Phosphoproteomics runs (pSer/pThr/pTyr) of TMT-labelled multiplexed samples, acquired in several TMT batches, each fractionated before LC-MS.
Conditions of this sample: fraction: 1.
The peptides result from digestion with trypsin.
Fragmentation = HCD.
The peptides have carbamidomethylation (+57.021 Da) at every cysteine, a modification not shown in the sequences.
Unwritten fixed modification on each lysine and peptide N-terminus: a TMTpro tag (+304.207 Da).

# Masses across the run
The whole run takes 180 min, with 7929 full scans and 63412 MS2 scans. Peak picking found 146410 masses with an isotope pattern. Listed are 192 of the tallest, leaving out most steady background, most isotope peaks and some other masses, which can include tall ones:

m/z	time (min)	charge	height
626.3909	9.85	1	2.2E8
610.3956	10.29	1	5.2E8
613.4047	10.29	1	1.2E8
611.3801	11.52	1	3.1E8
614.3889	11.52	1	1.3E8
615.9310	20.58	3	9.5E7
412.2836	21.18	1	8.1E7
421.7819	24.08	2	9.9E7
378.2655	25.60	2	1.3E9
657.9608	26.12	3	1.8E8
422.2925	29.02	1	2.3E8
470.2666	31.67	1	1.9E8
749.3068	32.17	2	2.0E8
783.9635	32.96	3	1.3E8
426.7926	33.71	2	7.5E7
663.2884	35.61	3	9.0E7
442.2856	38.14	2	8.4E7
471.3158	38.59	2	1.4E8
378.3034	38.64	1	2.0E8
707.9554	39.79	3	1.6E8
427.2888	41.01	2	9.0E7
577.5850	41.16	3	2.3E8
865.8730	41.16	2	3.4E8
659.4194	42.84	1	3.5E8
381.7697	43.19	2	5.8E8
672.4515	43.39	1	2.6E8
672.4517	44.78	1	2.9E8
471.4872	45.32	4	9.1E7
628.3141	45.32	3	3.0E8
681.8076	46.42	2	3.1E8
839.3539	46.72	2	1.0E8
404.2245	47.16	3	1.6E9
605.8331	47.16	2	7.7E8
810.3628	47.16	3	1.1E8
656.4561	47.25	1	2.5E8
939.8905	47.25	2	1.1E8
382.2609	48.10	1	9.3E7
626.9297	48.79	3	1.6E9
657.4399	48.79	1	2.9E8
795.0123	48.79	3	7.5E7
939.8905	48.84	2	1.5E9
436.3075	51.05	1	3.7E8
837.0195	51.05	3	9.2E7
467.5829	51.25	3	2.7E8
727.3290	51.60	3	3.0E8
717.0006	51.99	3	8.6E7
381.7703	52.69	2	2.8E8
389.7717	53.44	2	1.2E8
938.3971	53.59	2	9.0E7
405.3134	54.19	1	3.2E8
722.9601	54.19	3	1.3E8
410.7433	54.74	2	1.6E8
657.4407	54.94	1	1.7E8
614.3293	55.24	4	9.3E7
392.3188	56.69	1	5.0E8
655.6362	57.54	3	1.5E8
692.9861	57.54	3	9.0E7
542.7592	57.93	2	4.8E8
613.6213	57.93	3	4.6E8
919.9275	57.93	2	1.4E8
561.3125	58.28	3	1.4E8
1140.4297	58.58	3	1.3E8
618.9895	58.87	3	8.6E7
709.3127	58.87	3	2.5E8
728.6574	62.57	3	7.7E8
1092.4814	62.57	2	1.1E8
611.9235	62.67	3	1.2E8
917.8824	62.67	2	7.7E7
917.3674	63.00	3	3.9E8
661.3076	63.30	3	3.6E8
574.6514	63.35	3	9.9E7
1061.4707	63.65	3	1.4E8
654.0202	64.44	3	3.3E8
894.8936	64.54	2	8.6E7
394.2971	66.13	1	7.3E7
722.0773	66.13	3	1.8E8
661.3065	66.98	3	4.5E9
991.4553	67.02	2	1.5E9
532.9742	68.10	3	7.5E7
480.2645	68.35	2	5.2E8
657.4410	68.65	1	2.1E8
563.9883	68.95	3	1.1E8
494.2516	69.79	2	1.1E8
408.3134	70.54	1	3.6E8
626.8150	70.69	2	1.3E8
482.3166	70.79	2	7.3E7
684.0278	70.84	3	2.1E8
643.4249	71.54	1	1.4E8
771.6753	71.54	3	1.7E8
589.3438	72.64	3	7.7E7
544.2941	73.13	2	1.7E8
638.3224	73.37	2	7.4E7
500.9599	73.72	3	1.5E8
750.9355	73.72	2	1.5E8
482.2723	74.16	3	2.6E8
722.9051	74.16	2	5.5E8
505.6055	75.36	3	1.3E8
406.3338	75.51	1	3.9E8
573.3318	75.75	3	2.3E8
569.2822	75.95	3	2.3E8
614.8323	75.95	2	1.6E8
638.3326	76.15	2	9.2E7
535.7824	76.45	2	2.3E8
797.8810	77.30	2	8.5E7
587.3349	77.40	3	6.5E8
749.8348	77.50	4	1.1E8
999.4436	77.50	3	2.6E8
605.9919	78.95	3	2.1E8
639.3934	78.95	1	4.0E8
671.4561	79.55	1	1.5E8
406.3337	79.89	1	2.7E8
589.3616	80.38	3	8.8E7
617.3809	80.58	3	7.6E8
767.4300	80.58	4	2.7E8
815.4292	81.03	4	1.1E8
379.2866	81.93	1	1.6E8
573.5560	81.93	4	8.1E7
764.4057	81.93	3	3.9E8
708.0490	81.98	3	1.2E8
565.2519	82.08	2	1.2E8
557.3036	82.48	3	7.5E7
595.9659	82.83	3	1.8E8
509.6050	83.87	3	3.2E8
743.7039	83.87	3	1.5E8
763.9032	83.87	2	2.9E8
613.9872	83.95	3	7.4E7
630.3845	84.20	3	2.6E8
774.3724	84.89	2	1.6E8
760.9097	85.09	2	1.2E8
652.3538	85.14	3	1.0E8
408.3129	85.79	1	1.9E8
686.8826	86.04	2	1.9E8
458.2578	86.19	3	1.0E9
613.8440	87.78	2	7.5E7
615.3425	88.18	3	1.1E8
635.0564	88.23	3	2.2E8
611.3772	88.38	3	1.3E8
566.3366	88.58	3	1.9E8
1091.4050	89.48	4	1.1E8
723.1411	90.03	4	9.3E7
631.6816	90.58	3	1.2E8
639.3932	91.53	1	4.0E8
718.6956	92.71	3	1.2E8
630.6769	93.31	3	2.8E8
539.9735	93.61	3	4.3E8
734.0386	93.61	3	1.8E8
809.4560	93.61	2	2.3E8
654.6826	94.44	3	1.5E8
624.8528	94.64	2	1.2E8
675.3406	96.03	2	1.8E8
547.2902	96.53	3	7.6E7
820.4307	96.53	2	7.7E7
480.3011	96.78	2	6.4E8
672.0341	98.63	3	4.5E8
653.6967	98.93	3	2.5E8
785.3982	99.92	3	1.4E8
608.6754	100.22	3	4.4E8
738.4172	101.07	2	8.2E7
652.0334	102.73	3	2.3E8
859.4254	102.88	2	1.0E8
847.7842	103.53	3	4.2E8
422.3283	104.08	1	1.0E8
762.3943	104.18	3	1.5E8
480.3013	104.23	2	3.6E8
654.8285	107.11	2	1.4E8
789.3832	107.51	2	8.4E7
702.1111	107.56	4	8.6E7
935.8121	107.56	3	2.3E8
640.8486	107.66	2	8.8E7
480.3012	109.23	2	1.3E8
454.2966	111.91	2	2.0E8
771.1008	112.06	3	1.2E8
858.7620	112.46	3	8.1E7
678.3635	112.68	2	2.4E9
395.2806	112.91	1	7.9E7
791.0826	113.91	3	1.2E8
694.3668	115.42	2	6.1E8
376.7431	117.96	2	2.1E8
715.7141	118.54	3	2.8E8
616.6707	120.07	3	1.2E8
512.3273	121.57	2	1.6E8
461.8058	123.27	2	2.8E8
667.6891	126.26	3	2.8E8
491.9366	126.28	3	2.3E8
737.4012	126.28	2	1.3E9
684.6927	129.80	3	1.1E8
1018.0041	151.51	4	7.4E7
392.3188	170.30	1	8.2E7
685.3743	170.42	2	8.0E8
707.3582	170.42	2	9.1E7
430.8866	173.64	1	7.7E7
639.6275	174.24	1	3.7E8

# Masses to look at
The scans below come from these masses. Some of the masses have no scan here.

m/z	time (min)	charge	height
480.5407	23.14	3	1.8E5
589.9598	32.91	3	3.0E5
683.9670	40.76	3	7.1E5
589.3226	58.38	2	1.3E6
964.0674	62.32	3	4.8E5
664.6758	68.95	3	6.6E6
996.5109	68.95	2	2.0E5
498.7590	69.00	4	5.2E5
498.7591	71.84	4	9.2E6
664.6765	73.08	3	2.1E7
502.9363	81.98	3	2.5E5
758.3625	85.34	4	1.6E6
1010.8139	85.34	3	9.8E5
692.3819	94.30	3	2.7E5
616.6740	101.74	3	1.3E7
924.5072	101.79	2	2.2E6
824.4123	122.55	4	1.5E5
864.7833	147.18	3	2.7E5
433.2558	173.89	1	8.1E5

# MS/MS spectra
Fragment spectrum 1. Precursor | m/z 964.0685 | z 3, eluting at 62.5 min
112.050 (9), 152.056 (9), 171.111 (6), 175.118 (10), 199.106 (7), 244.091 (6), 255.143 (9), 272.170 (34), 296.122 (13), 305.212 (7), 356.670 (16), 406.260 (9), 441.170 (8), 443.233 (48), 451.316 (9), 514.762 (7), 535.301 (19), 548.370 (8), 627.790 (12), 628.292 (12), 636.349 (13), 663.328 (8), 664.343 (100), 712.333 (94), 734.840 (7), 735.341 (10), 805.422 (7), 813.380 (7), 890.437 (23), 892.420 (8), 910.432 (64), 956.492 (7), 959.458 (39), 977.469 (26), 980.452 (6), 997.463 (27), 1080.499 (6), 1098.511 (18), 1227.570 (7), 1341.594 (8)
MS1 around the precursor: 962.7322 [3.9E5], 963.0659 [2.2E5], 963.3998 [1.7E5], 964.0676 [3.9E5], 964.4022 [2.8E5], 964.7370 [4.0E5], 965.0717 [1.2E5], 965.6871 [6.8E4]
Candidate: TEEPES[Phospho]PES[Phospho]VDQTSPTPGDGNPR (0.45)
Ions assigned: 664.343 b3+; 712.333 y7+; 910.432 y9+; 443.233 y4+; 959.458 b6-H3PO4+; 272.170 y2+; 997.463 y10+; 890.437 b5+; 535.301 b2+; 1098.511 y11+; 356.670 y7++; 636.349 a3+; 175.118 y1+; 255.143 y2-NH3+; 406.260 b1+; 1341.594 y13+; 892.420 y9-H2O+; 441.170 int. PGDGN; 305.212 tag ion; 813.380 y8+; 199.106 int. PT; 1080.499 y11-H2O+; 244.091 int. DQ; 171.111 int. PT-CO

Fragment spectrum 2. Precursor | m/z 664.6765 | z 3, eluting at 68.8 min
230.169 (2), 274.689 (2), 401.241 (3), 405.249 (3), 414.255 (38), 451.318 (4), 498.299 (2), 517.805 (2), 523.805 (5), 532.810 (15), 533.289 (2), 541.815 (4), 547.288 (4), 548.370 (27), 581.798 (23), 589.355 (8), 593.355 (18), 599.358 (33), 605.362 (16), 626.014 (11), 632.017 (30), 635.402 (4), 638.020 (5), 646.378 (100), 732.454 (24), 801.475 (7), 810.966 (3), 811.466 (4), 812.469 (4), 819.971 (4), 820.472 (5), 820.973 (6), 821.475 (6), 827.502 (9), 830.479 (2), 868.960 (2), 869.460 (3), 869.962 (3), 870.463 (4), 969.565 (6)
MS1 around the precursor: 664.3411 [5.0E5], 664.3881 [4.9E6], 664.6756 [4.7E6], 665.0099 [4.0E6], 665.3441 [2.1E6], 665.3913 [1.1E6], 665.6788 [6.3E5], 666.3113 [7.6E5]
Candidate: RLPSS[Phospho]PAS[Phospho]PSPK (0.95); or RLPS[Phospho]SPAS[Phospho]PSPK (0.05)
Ions assigned (best match): 414.255 b5-H3PO4++; 632.017 prec-H3PO4+++; 548.370 y2+; 732.454 y4+; 581.798 b8-H3PO4++; 827.502 b5-H3PO4+; 801.475 y5-H3PO4+; 969.565 y7-H3PO4+; 547.288 b7++; 635.402 y3+; 451.318 y1+; 401.241 y5-H3PO4++; 498.299 b7-H3PO4++; 274.689 y2++

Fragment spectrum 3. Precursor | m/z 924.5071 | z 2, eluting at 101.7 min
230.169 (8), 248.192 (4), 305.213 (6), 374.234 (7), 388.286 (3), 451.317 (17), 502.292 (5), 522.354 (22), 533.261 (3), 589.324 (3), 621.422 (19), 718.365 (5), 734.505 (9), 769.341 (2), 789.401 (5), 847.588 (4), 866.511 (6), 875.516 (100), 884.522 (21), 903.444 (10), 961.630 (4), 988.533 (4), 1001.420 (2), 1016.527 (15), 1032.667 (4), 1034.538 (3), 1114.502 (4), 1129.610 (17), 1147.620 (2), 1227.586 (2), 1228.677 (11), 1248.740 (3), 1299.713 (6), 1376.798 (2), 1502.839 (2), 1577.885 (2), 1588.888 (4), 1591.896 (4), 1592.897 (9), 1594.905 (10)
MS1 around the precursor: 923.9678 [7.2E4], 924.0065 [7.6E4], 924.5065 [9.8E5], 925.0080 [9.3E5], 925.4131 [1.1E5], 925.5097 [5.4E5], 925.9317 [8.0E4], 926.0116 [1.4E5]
Candidate: S[Phospho]GASEANLIVAK (0.99)
Ions assigned: 875.516 prec-H3PO4++; 522.354 y2+; 621.422 y3+; 451.317 y1+; 1129.610 b9-H3PO4+; 1016.527 b8-H3PO4+; 1228.677 b10-H3PO4+; 903.444 b7-H3PO4+; 734.505 y4+; 305.213 tag ion; 1299.713 b11-H3PO4+; 718.365 b5-H3PO4+; 789.401 b6-H3PO4+; 502.292 b3-H3PO4+; 1032.667 y7+; 847.588 y5+; 961.630 y6+; 1114.502 b8+; 589.324 b4-H3PO4+; 1248.740 y9+; 1227.586 b9+; 1001.420 b7+; 1376.798 y11+

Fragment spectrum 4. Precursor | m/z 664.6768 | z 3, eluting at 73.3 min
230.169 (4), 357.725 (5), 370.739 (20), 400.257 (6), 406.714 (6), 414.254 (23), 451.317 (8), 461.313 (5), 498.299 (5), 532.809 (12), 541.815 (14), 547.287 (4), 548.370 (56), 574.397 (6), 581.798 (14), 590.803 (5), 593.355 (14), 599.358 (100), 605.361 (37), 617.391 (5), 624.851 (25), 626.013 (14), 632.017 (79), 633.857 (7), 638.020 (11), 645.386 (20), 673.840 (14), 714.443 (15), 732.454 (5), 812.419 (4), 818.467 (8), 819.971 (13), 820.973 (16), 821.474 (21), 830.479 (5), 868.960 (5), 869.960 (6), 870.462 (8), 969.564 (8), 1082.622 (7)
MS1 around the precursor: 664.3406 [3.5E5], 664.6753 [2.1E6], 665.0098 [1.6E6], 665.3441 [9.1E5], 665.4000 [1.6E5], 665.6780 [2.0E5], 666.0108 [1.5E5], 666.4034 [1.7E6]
Same precursor as scan 2, but 4 min later. A modification may sit on another residue here, which would move the fragments between the two sites. The peaks in common include scan 2's b7++, y1+ and y2+.
Candidate: RLPS[Phospho]SPASPS[Phospho]PK (0.75); or RLPSS[Phospho]PASPS[Phospho]PK (0.20)
Ions assigned (best match): 632.017 prec-H3PO4+++; 548.370 y2+; 414.254 b5-H3PO4++; 370.739 b4-H3PO4++; 714.443 y4-H3PO4+; 541.815 b8-H3PO4++; 673.840 b10-H3PO4++; 581.798 b8-H2O++; 451.317 y1+; 969.564 y7-H3PO4+; 1082.622 b8-H3PO4+; 406.714 y4++; 574.397 b2+; 617.391 y3-H3PO4+; 590.803 b8++; 357.725 y4-H3PO4++; 498.299 b7-H3PO4++; 461.313 b1+; 547.287 b7++; 812.419 y4+

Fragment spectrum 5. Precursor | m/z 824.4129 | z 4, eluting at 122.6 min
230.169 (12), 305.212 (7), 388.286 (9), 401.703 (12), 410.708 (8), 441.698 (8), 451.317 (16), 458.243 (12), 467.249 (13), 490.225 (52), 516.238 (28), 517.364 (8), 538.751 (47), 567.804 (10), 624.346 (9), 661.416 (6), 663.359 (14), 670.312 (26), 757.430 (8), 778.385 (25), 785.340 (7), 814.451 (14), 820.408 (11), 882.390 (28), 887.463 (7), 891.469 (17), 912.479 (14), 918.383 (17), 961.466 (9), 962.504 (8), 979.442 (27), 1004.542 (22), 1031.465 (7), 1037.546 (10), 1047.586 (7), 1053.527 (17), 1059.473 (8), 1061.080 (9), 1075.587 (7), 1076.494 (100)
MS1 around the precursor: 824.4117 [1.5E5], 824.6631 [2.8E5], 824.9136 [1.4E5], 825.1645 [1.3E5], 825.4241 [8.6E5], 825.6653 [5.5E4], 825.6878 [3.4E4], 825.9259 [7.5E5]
Candidate: SS[Phospho]STGNLLDKDDLALPPPDYGTSSR (0.35); or SSS[Phospho]TGNLLDKDDLALPPPDYGTSSR (0.30); or SSST[Phospho]GNLLDKDDLALPPPDYGTSSR (0.10); or S[Phospho]SSTGNLLDKDDLALPPPDYGTSSR (0.10)
Ions assigned (best match): 1076.494 y10+; 490.225 y9++; 538.751 y10++; 882.390 y8+; 979.442 y9+; 670.312 y6+; 778.385 int. DKDD; 1004.542 b14-H3PO4++; 1053.527 b14++; 918.383 b6+; 912.479 b12-H3PO4++; 663.359 int. DKD; 820.408 b6-H3PO4+; 1061.080 b15-H3PO4++; 961.466 b12++; 441.698 y8++; 1059.473 y10-NH3+; 305.212 tag ion; 1031.465 b7+; 785.340 y7+; 661.416 int. LDK

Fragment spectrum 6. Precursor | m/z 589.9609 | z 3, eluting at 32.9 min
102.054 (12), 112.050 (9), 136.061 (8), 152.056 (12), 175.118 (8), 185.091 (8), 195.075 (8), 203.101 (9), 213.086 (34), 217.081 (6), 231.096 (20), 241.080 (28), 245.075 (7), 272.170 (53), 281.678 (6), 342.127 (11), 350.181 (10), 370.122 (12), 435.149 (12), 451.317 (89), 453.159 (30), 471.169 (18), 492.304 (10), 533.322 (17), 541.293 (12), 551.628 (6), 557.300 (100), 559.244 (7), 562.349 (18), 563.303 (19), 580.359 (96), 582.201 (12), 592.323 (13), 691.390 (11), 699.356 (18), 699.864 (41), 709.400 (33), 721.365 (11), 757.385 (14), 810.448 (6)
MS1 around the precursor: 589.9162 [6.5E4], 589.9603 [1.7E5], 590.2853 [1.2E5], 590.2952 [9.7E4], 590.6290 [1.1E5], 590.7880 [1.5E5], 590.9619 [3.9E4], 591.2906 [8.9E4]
Candidate: VEPSSQSPGRS[Phospho]PR (0.30)
Ions assigned: 557.300 prec-H3PO4+++; 272.170 y2+; 699.864 b11-H3PO4++; 533.322 b2+; 102.054 Imm-E; 175.118 y1+

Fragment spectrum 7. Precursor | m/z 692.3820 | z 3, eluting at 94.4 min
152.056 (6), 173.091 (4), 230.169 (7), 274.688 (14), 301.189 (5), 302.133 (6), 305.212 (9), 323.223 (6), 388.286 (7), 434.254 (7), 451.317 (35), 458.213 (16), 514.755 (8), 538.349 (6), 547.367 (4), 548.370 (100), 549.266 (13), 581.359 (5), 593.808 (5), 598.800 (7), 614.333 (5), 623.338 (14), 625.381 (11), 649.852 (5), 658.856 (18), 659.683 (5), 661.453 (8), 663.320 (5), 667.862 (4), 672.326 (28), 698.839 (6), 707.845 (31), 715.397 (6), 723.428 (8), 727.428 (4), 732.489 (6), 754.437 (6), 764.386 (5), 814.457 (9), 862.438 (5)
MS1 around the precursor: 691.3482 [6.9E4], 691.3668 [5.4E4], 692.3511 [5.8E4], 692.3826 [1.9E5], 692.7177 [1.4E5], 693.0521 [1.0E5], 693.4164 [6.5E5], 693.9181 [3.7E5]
Candidate: RGT[Phospho]TDLSVEALPK (0.80); or RGTT[Phospho]DLSVEALPK (0.15)
Ions assigned (best match): 548.370 y2+; 451.317 y1+; 707.845 b10++; 672.326 b9++; 658.856 b10-H3PO4++; 458.213 b5++; 623.338 b9-H3PO4++; 274.688 y2++; 549.266 b7-H2O++; 305.212 tag ion; 661.453 y3+; 514.755 b6++; 598.800 b8-H2O++; 715.397 b11-H3PO4++; 698.839 b10-H2O++; 732.489 y4+; 764.386 b11++; 301.189 b3-H3PO4++; 663.320 b9-H2O++

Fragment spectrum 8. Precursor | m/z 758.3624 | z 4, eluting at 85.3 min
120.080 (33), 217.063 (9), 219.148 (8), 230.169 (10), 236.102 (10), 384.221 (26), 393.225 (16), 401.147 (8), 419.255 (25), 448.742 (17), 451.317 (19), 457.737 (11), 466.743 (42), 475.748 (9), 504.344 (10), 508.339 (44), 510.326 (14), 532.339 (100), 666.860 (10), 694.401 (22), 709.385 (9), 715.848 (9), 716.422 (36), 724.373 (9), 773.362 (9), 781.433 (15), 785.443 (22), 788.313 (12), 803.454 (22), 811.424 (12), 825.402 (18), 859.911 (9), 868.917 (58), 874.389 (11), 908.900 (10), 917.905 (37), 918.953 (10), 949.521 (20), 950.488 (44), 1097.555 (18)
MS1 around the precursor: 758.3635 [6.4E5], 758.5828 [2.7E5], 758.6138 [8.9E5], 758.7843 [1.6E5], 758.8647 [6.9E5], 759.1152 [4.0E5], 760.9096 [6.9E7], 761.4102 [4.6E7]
Candidate: NLPSSM[Oxidation]FVSSDDASRS[Phospho]PASGEGK (0.80); or NLPSSM[Oxidation]FVSSDDAS[Phospho]RSPASGEGK (0.15)
Ions assigned (best match): 532.339 b2+; 868.917 y15-H3PO4++; 950.488 b6+; 508.339 y2+; 917.905 y15++; 716.422 b4+; 120.080 Imm-F; 419.255 b1+; 694.401 y4+; 785.443 b5-H2O+; 803.454 b5+; 949.521 y7+; 451.317 y1+; 825.402 y14-H3PO4++; 1097.555 b7+; 781.433 y5+; 874.389 y14++; 908.900 y15-H2O++; 504.344 a2+; 666.860 y11-H3PO4++; 773.362 y12++; 715.848 y11++; 724.373 y12-H3PO4++

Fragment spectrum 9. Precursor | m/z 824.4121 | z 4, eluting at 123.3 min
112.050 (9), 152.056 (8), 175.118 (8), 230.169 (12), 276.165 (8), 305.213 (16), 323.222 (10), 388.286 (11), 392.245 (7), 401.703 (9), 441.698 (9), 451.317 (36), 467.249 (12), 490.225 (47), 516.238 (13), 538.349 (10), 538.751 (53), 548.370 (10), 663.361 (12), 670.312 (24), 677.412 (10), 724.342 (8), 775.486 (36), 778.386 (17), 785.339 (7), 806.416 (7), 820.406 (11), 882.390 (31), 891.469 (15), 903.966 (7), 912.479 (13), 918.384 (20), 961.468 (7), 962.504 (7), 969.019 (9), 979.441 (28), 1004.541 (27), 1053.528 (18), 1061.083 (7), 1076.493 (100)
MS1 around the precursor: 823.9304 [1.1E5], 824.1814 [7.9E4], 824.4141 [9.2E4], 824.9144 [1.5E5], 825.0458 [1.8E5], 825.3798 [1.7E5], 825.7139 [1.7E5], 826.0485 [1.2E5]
Candidate: SS[Phospho]STGNLLDKDDLALPPPDYGTSSR (0.45); or SSS[Phospho]TGNLLDKDDLALPPPDYGTSSR (0.40); or SSST[Phospho]GNLLDKDDLALPPPDYGTSSR (0.10)
Ions assigned (best match): 1076.493 y10+; 538.751 y10++; 490.225 y9++; 882.390 y8+; 979.441 y9+; 1004.541 b14-H3PO4++; 670.312 y6+; 918.384 b6+; 1053.528 b14++; 778.386 int. DKDD; 305.213 tag ion; 912.479 b12-H3PO4++; 663.361 int. DKD; 820.406 b6-H3PO4+; 441.698 y8++; 969.019 b13-H3PO4++; 175.118 y1+; 1061.083 b15-H3PO4++; 392.245 b1+; 785.339 y7+; 961.468 b12++

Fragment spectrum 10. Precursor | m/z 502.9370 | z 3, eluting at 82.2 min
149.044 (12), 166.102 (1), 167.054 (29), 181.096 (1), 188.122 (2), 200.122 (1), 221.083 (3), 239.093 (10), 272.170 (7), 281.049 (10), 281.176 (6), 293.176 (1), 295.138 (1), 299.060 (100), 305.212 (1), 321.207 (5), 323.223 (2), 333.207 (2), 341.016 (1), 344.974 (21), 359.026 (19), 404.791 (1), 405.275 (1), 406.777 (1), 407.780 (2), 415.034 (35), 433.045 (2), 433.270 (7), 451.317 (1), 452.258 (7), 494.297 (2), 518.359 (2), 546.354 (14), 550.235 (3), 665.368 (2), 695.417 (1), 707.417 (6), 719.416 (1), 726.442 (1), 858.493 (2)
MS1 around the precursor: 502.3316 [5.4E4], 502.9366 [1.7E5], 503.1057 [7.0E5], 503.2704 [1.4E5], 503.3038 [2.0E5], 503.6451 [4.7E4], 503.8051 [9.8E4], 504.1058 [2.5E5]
Candidate: GALPTNVPT[Phospho]PR (0.85)
Ions assigned: 546.354 b3+; 272.170 y2+; 433.270 b2+; 452.258 y4-H3PO4+; 550.235 y4+; 858.493 b6+; 518.359 a3+; 665.368 y6-H3PO4+; 405.275 a2+; 305.212 tag ion; 726.442 b5-H2O+

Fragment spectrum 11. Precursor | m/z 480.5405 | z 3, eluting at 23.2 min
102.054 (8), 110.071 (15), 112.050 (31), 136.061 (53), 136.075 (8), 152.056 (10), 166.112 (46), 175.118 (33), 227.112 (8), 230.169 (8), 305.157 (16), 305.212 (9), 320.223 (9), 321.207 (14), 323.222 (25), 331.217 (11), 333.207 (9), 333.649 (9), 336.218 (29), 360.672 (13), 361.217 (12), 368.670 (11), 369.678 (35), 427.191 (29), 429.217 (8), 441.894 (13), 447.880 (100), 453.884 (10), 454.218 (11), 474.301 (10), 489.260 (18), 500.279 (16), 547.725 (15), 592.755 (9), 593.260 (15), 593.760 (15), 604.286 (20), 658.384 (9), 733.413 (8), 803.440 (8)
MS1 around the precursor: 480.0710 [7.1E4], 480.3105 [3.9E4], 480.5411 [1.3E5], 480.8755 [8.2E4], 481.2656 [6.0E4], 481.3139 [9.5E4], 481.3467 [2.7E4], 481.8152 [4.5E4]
Candidate: S[Phospho]DDEYDRR (0.99)
Ions assigned: 447.880 prec-H3PO4+++; 166.112 y2++; 369.678 y5++; 175.118 y1+; 427.191 y6++; 604.286 b3-H3PO4+; 489.260 b2-H3PO4+; 305.157 y4++; 360.672 y5-H2O++; 331.217 y2+; 305.212 tag ion; 102.054 Imm-E; 429.217 y3-NH3+; 136.075 Imm-Y

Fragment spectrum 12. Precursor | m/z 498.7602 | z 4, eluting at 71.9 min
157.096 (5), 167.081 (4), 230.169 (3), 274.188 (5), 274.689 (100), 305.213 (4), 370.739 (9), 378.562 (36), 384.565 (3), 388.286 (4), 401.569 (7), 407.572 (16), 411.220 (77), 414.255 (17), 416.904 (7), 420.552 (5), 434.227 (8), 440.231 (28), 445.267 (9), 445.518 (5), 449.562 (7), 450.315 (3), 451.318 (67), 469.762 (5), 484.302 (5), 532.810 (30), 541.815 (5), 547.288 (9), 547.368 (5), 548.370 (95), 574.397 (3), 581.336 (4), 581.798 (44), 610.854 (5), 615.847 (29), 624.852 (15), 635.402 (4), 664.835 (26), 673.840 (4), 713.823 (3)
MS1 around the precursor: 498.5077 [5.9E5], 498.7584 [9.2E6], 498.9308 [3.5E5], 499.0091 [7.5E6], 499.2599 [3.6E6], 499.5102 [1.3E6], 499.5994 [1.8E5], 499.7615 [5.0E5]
The same neutral mass as scan 2, in a different charge state, but 3 min later. A modification may sit on another residue here, which would move the fragments between the two sites. The peaks in common include scan 2's b7++, y1+, y2+, y2++ and y3+.
Candidate: RLPS[Phospho]SPAS[Phospho]PSPK (0.55); or RLPSS[Phospho]PAS[Phospho]PSPK (0.35)
Ions assigned (best match): 274.689 y2++; 548.370 y2+; 451.318 y1+; 581.798 b8-H3PO4++; 414.255 b5-H3PO4++; 370.739 b4-H3PO4++; 547.288 b7++; 673.840 b10-H3PO4++; 635.402 y3+; 305.213 tag ion; 713.823 b10-H2O++; 574.397 b2+

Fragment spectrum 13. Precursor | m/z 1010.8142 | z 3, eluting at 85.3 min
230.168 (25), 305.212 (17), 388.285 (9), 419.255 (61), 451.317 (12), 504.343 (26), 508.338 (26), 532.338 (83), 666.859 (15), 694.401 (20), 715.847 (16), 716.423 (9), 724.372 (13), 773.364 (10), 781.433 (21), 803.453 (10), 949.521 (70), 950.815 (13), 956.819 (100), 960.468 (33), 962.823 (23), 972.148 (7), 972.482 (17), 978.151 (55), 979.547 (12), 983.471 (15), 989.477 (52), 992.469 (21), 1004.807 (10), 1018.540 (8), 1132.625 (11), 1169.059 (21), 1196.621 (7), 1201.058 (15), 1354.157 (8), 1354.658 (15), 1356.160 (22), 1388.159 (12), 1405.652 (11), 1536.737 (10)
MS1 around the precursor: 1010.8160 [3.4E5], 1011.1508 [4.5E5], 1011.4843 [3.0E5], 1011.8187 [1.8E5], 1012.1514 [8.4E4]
Candidate: NLPSSM[Oxidation]FVSSDDASRS[Phospho]PASGEGK (0.90); or NLPSSM[Oxidation]FVSSDDAS[Phospho]RSPASGEGK (0.10)
Ions assigned (best match): 532.338 b2+; 949.521 y7+; 419.255 b1+; 978.151 prec-H3PO4+++; 989.477 prec-CH4SO+++; 508.338 y2+; 504.343 a2+; 781.433 y5+; 992.469 b16-H3PO4++; 694.401 y4+; 305.212 tag ion; 715.847 y11++; 666.859 y11-H3PO4++; 1201.058 y21-H3PO4++; 724.372 y12-H3PO4++; 451.317 y1+; 1132.625 b8-CH4SO+; 1004.807 prec-H2O+++; 1536.737 b12-CH4SO+; 773.364 y12++; 803.453 b5+; 716.423 b4+; 1018.540 y8-H3PO4+; 1196.621 b8+

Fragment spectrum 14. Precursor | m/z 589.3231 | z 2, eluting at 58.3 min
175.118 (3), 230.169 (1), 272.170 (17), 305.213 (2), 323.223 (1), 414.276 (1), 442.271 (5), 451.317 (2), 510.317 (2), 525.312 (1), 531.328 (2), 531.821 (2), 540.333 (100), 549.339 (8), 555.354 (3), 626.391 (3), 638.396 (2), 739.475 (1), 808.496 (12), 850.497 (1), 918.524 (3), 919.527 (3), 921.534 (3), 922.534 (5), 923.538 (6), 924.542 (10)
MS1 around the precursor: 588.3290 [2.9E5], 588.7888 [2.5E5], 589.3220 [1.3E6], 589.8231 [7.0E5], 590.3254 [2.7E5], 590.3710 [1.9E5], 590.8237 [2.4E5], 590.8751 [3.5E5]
Candidate: HIALS[Phospho]PR (0.50); or HLALS[Phospho]PR (0.50)
Ions assigned (best match): 540.333 prec-H3PO4++; 272.170 y2+; 808.496 b5-H3PO4+; 442.271 b1+; 626.391 b3+; 555.354 b2+; 175.118 y1+; 638.396 y6-H3PO4+; 305.213 tag ion; 525.312 y5-H3PO4+; 414.276 a1+; 739.475 b4+

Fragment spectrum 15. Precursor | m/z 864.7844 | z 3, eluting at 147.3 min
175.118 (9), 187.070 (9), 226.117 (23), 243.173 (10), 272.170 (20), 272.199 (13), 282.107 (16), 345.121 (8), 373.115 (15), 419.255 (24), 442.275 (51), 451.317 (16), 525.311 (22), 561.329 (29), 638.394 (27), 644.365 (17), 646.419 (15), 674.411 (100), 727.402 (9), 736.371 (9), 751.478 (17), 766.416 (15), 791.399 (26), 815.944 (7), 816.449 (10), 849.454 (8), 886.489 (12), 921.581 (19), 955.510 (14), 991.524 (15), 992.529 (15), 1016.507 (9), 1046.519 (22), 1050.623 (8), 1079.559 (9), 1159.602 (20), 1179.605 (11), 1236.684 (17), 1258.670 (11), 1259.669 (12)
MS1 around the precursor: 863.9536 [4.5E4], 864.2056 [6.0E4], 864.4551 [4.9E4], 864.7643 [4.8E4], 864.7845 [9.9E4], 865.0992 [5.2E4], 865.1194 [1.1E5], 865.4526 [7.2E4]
Candidate: QQLPDCIVGEEGLILT[Phospho]PLGR (0.99)
Ions assigned: 674.411 b3+; 442.275 y4+; 561.329 b2+; 638.394 y6-H3PO4+; 525.311 y5-H3PO4+; 1046.519 b6+; 1159.602 b7+; 921.581 y9-H3PO4+; 1236.684 y12-H3PO4+; 751.478 y7-H3PO4+; 373.115 int. PDC; 646.419 a3+; 1259.669 b8+ isotope; 886.489 b5+; 1258.670 b8+; 187.070 int. GE; 175.118 y1+; 1016.507 y18++; 736.371 y6+; 1050.623 y10-H3PO4+; 849.454 y7+

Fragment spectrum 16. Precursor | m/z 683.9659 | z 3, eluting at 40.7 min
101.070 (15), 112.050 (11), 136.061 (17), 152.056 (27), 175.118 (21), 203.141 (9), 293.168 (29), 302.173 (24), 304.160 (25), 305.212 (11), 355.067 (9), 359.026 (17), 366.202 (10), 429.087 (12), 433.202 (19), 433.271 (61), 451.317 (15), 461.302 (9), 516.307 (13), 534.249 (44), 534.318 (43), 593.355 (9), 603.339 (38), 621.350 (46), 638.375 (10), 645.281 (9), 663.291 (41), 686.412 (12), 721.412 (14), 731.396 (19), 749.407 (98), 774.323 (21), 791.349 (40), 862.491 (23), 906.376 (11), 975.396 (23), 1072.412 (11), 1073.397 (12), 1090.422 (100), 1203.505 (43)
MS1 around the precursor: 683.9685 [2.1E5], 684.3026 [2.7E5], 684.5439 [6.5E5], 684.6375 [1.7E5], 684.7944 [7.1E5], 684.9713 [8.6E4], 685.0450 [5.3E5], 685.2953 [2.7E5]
Candidate: QTSQLDS[Phospho]DQETEER (0.99)
Ions assigned: 1090.422 y9-H3PO4+; 749.407 b4+; 433.271 b1+; 621.350 b3+; 534.249 y4+; 534.318 b2+; 1203.505 y10-H3PO4+; 663.291 y5+; 791.349 y6+; 603.339 b3-H2O+; 304.160 y2+; 862.491 b5+; 975.396 y8-H3PO4+; 774.323 y6-NH3+; 175.118 y1+; 433.202 y3+; 731.396 b4-H2O+; 101.070 Imm-Q; 721.412 a4+; 516.307 b2-H2O+; 906.376 y7+; 305.212 tag ion; 645.281 y5-H2O+; 593.355 a3+

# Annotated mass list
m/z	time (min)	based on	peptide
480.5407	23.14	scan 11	S[Phospho]DDEYDRR
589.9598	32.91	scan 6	VEPSSQSPGRS[Phospho]PR (only a guess)
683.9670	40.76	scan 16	QTSQLDS[Phospho]DQETEER
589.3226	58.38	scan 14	HIALS[Phospho]PR (I or L uncertain)
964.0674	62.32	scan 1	TEEPES[Phospho]PES[Phospho]VDQTSPTPGDGNPR (only a guess)
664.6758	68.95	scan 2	RLPSS[Phospho]PAS[Phospho]PSPK (site uncertain)
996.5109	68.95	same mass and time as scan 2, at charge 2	RLPSS[Phospho]PAS[Phospho]PSPK (site uncertain)
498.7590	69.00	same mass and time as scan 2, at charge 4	RLPSS[Phospho]PAS[Phospho]PSPK (site uncertain)
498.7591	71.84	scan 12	RLPS[Phospho]SPAS[Phospho]PSPK (site uncertain)
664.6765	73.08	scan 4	RLPS[Phospho]SPASPS[Phospho]PK (site uncertain)
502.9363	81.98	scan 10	GALPTNVPT[Phospho]PR
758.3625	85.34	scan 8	NLPSSM[Oxidation]FVSSDDASRS[Phospho]PASGEGK (site uncertain)
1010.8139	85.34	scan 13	NLPSSM[Oxidation]FVSSDDASRS[Phospho]PASGEGK (site uncertain)
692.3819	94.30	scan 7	RGT[Phospho]TDLSVEALPK (site uncertain)
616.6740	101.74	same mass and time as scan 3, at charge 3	S[Phospho]GASEANLIVAK
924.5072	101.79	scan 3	S[Phospho]GASEANLIVAK
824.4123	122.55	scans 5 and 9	SS[Phospho]STGNLLDKDDLALPPPDYGTSSR (site uncertain)
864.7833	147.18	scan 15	QQLPDCIVGEEGLILT[Phospho]PLGR
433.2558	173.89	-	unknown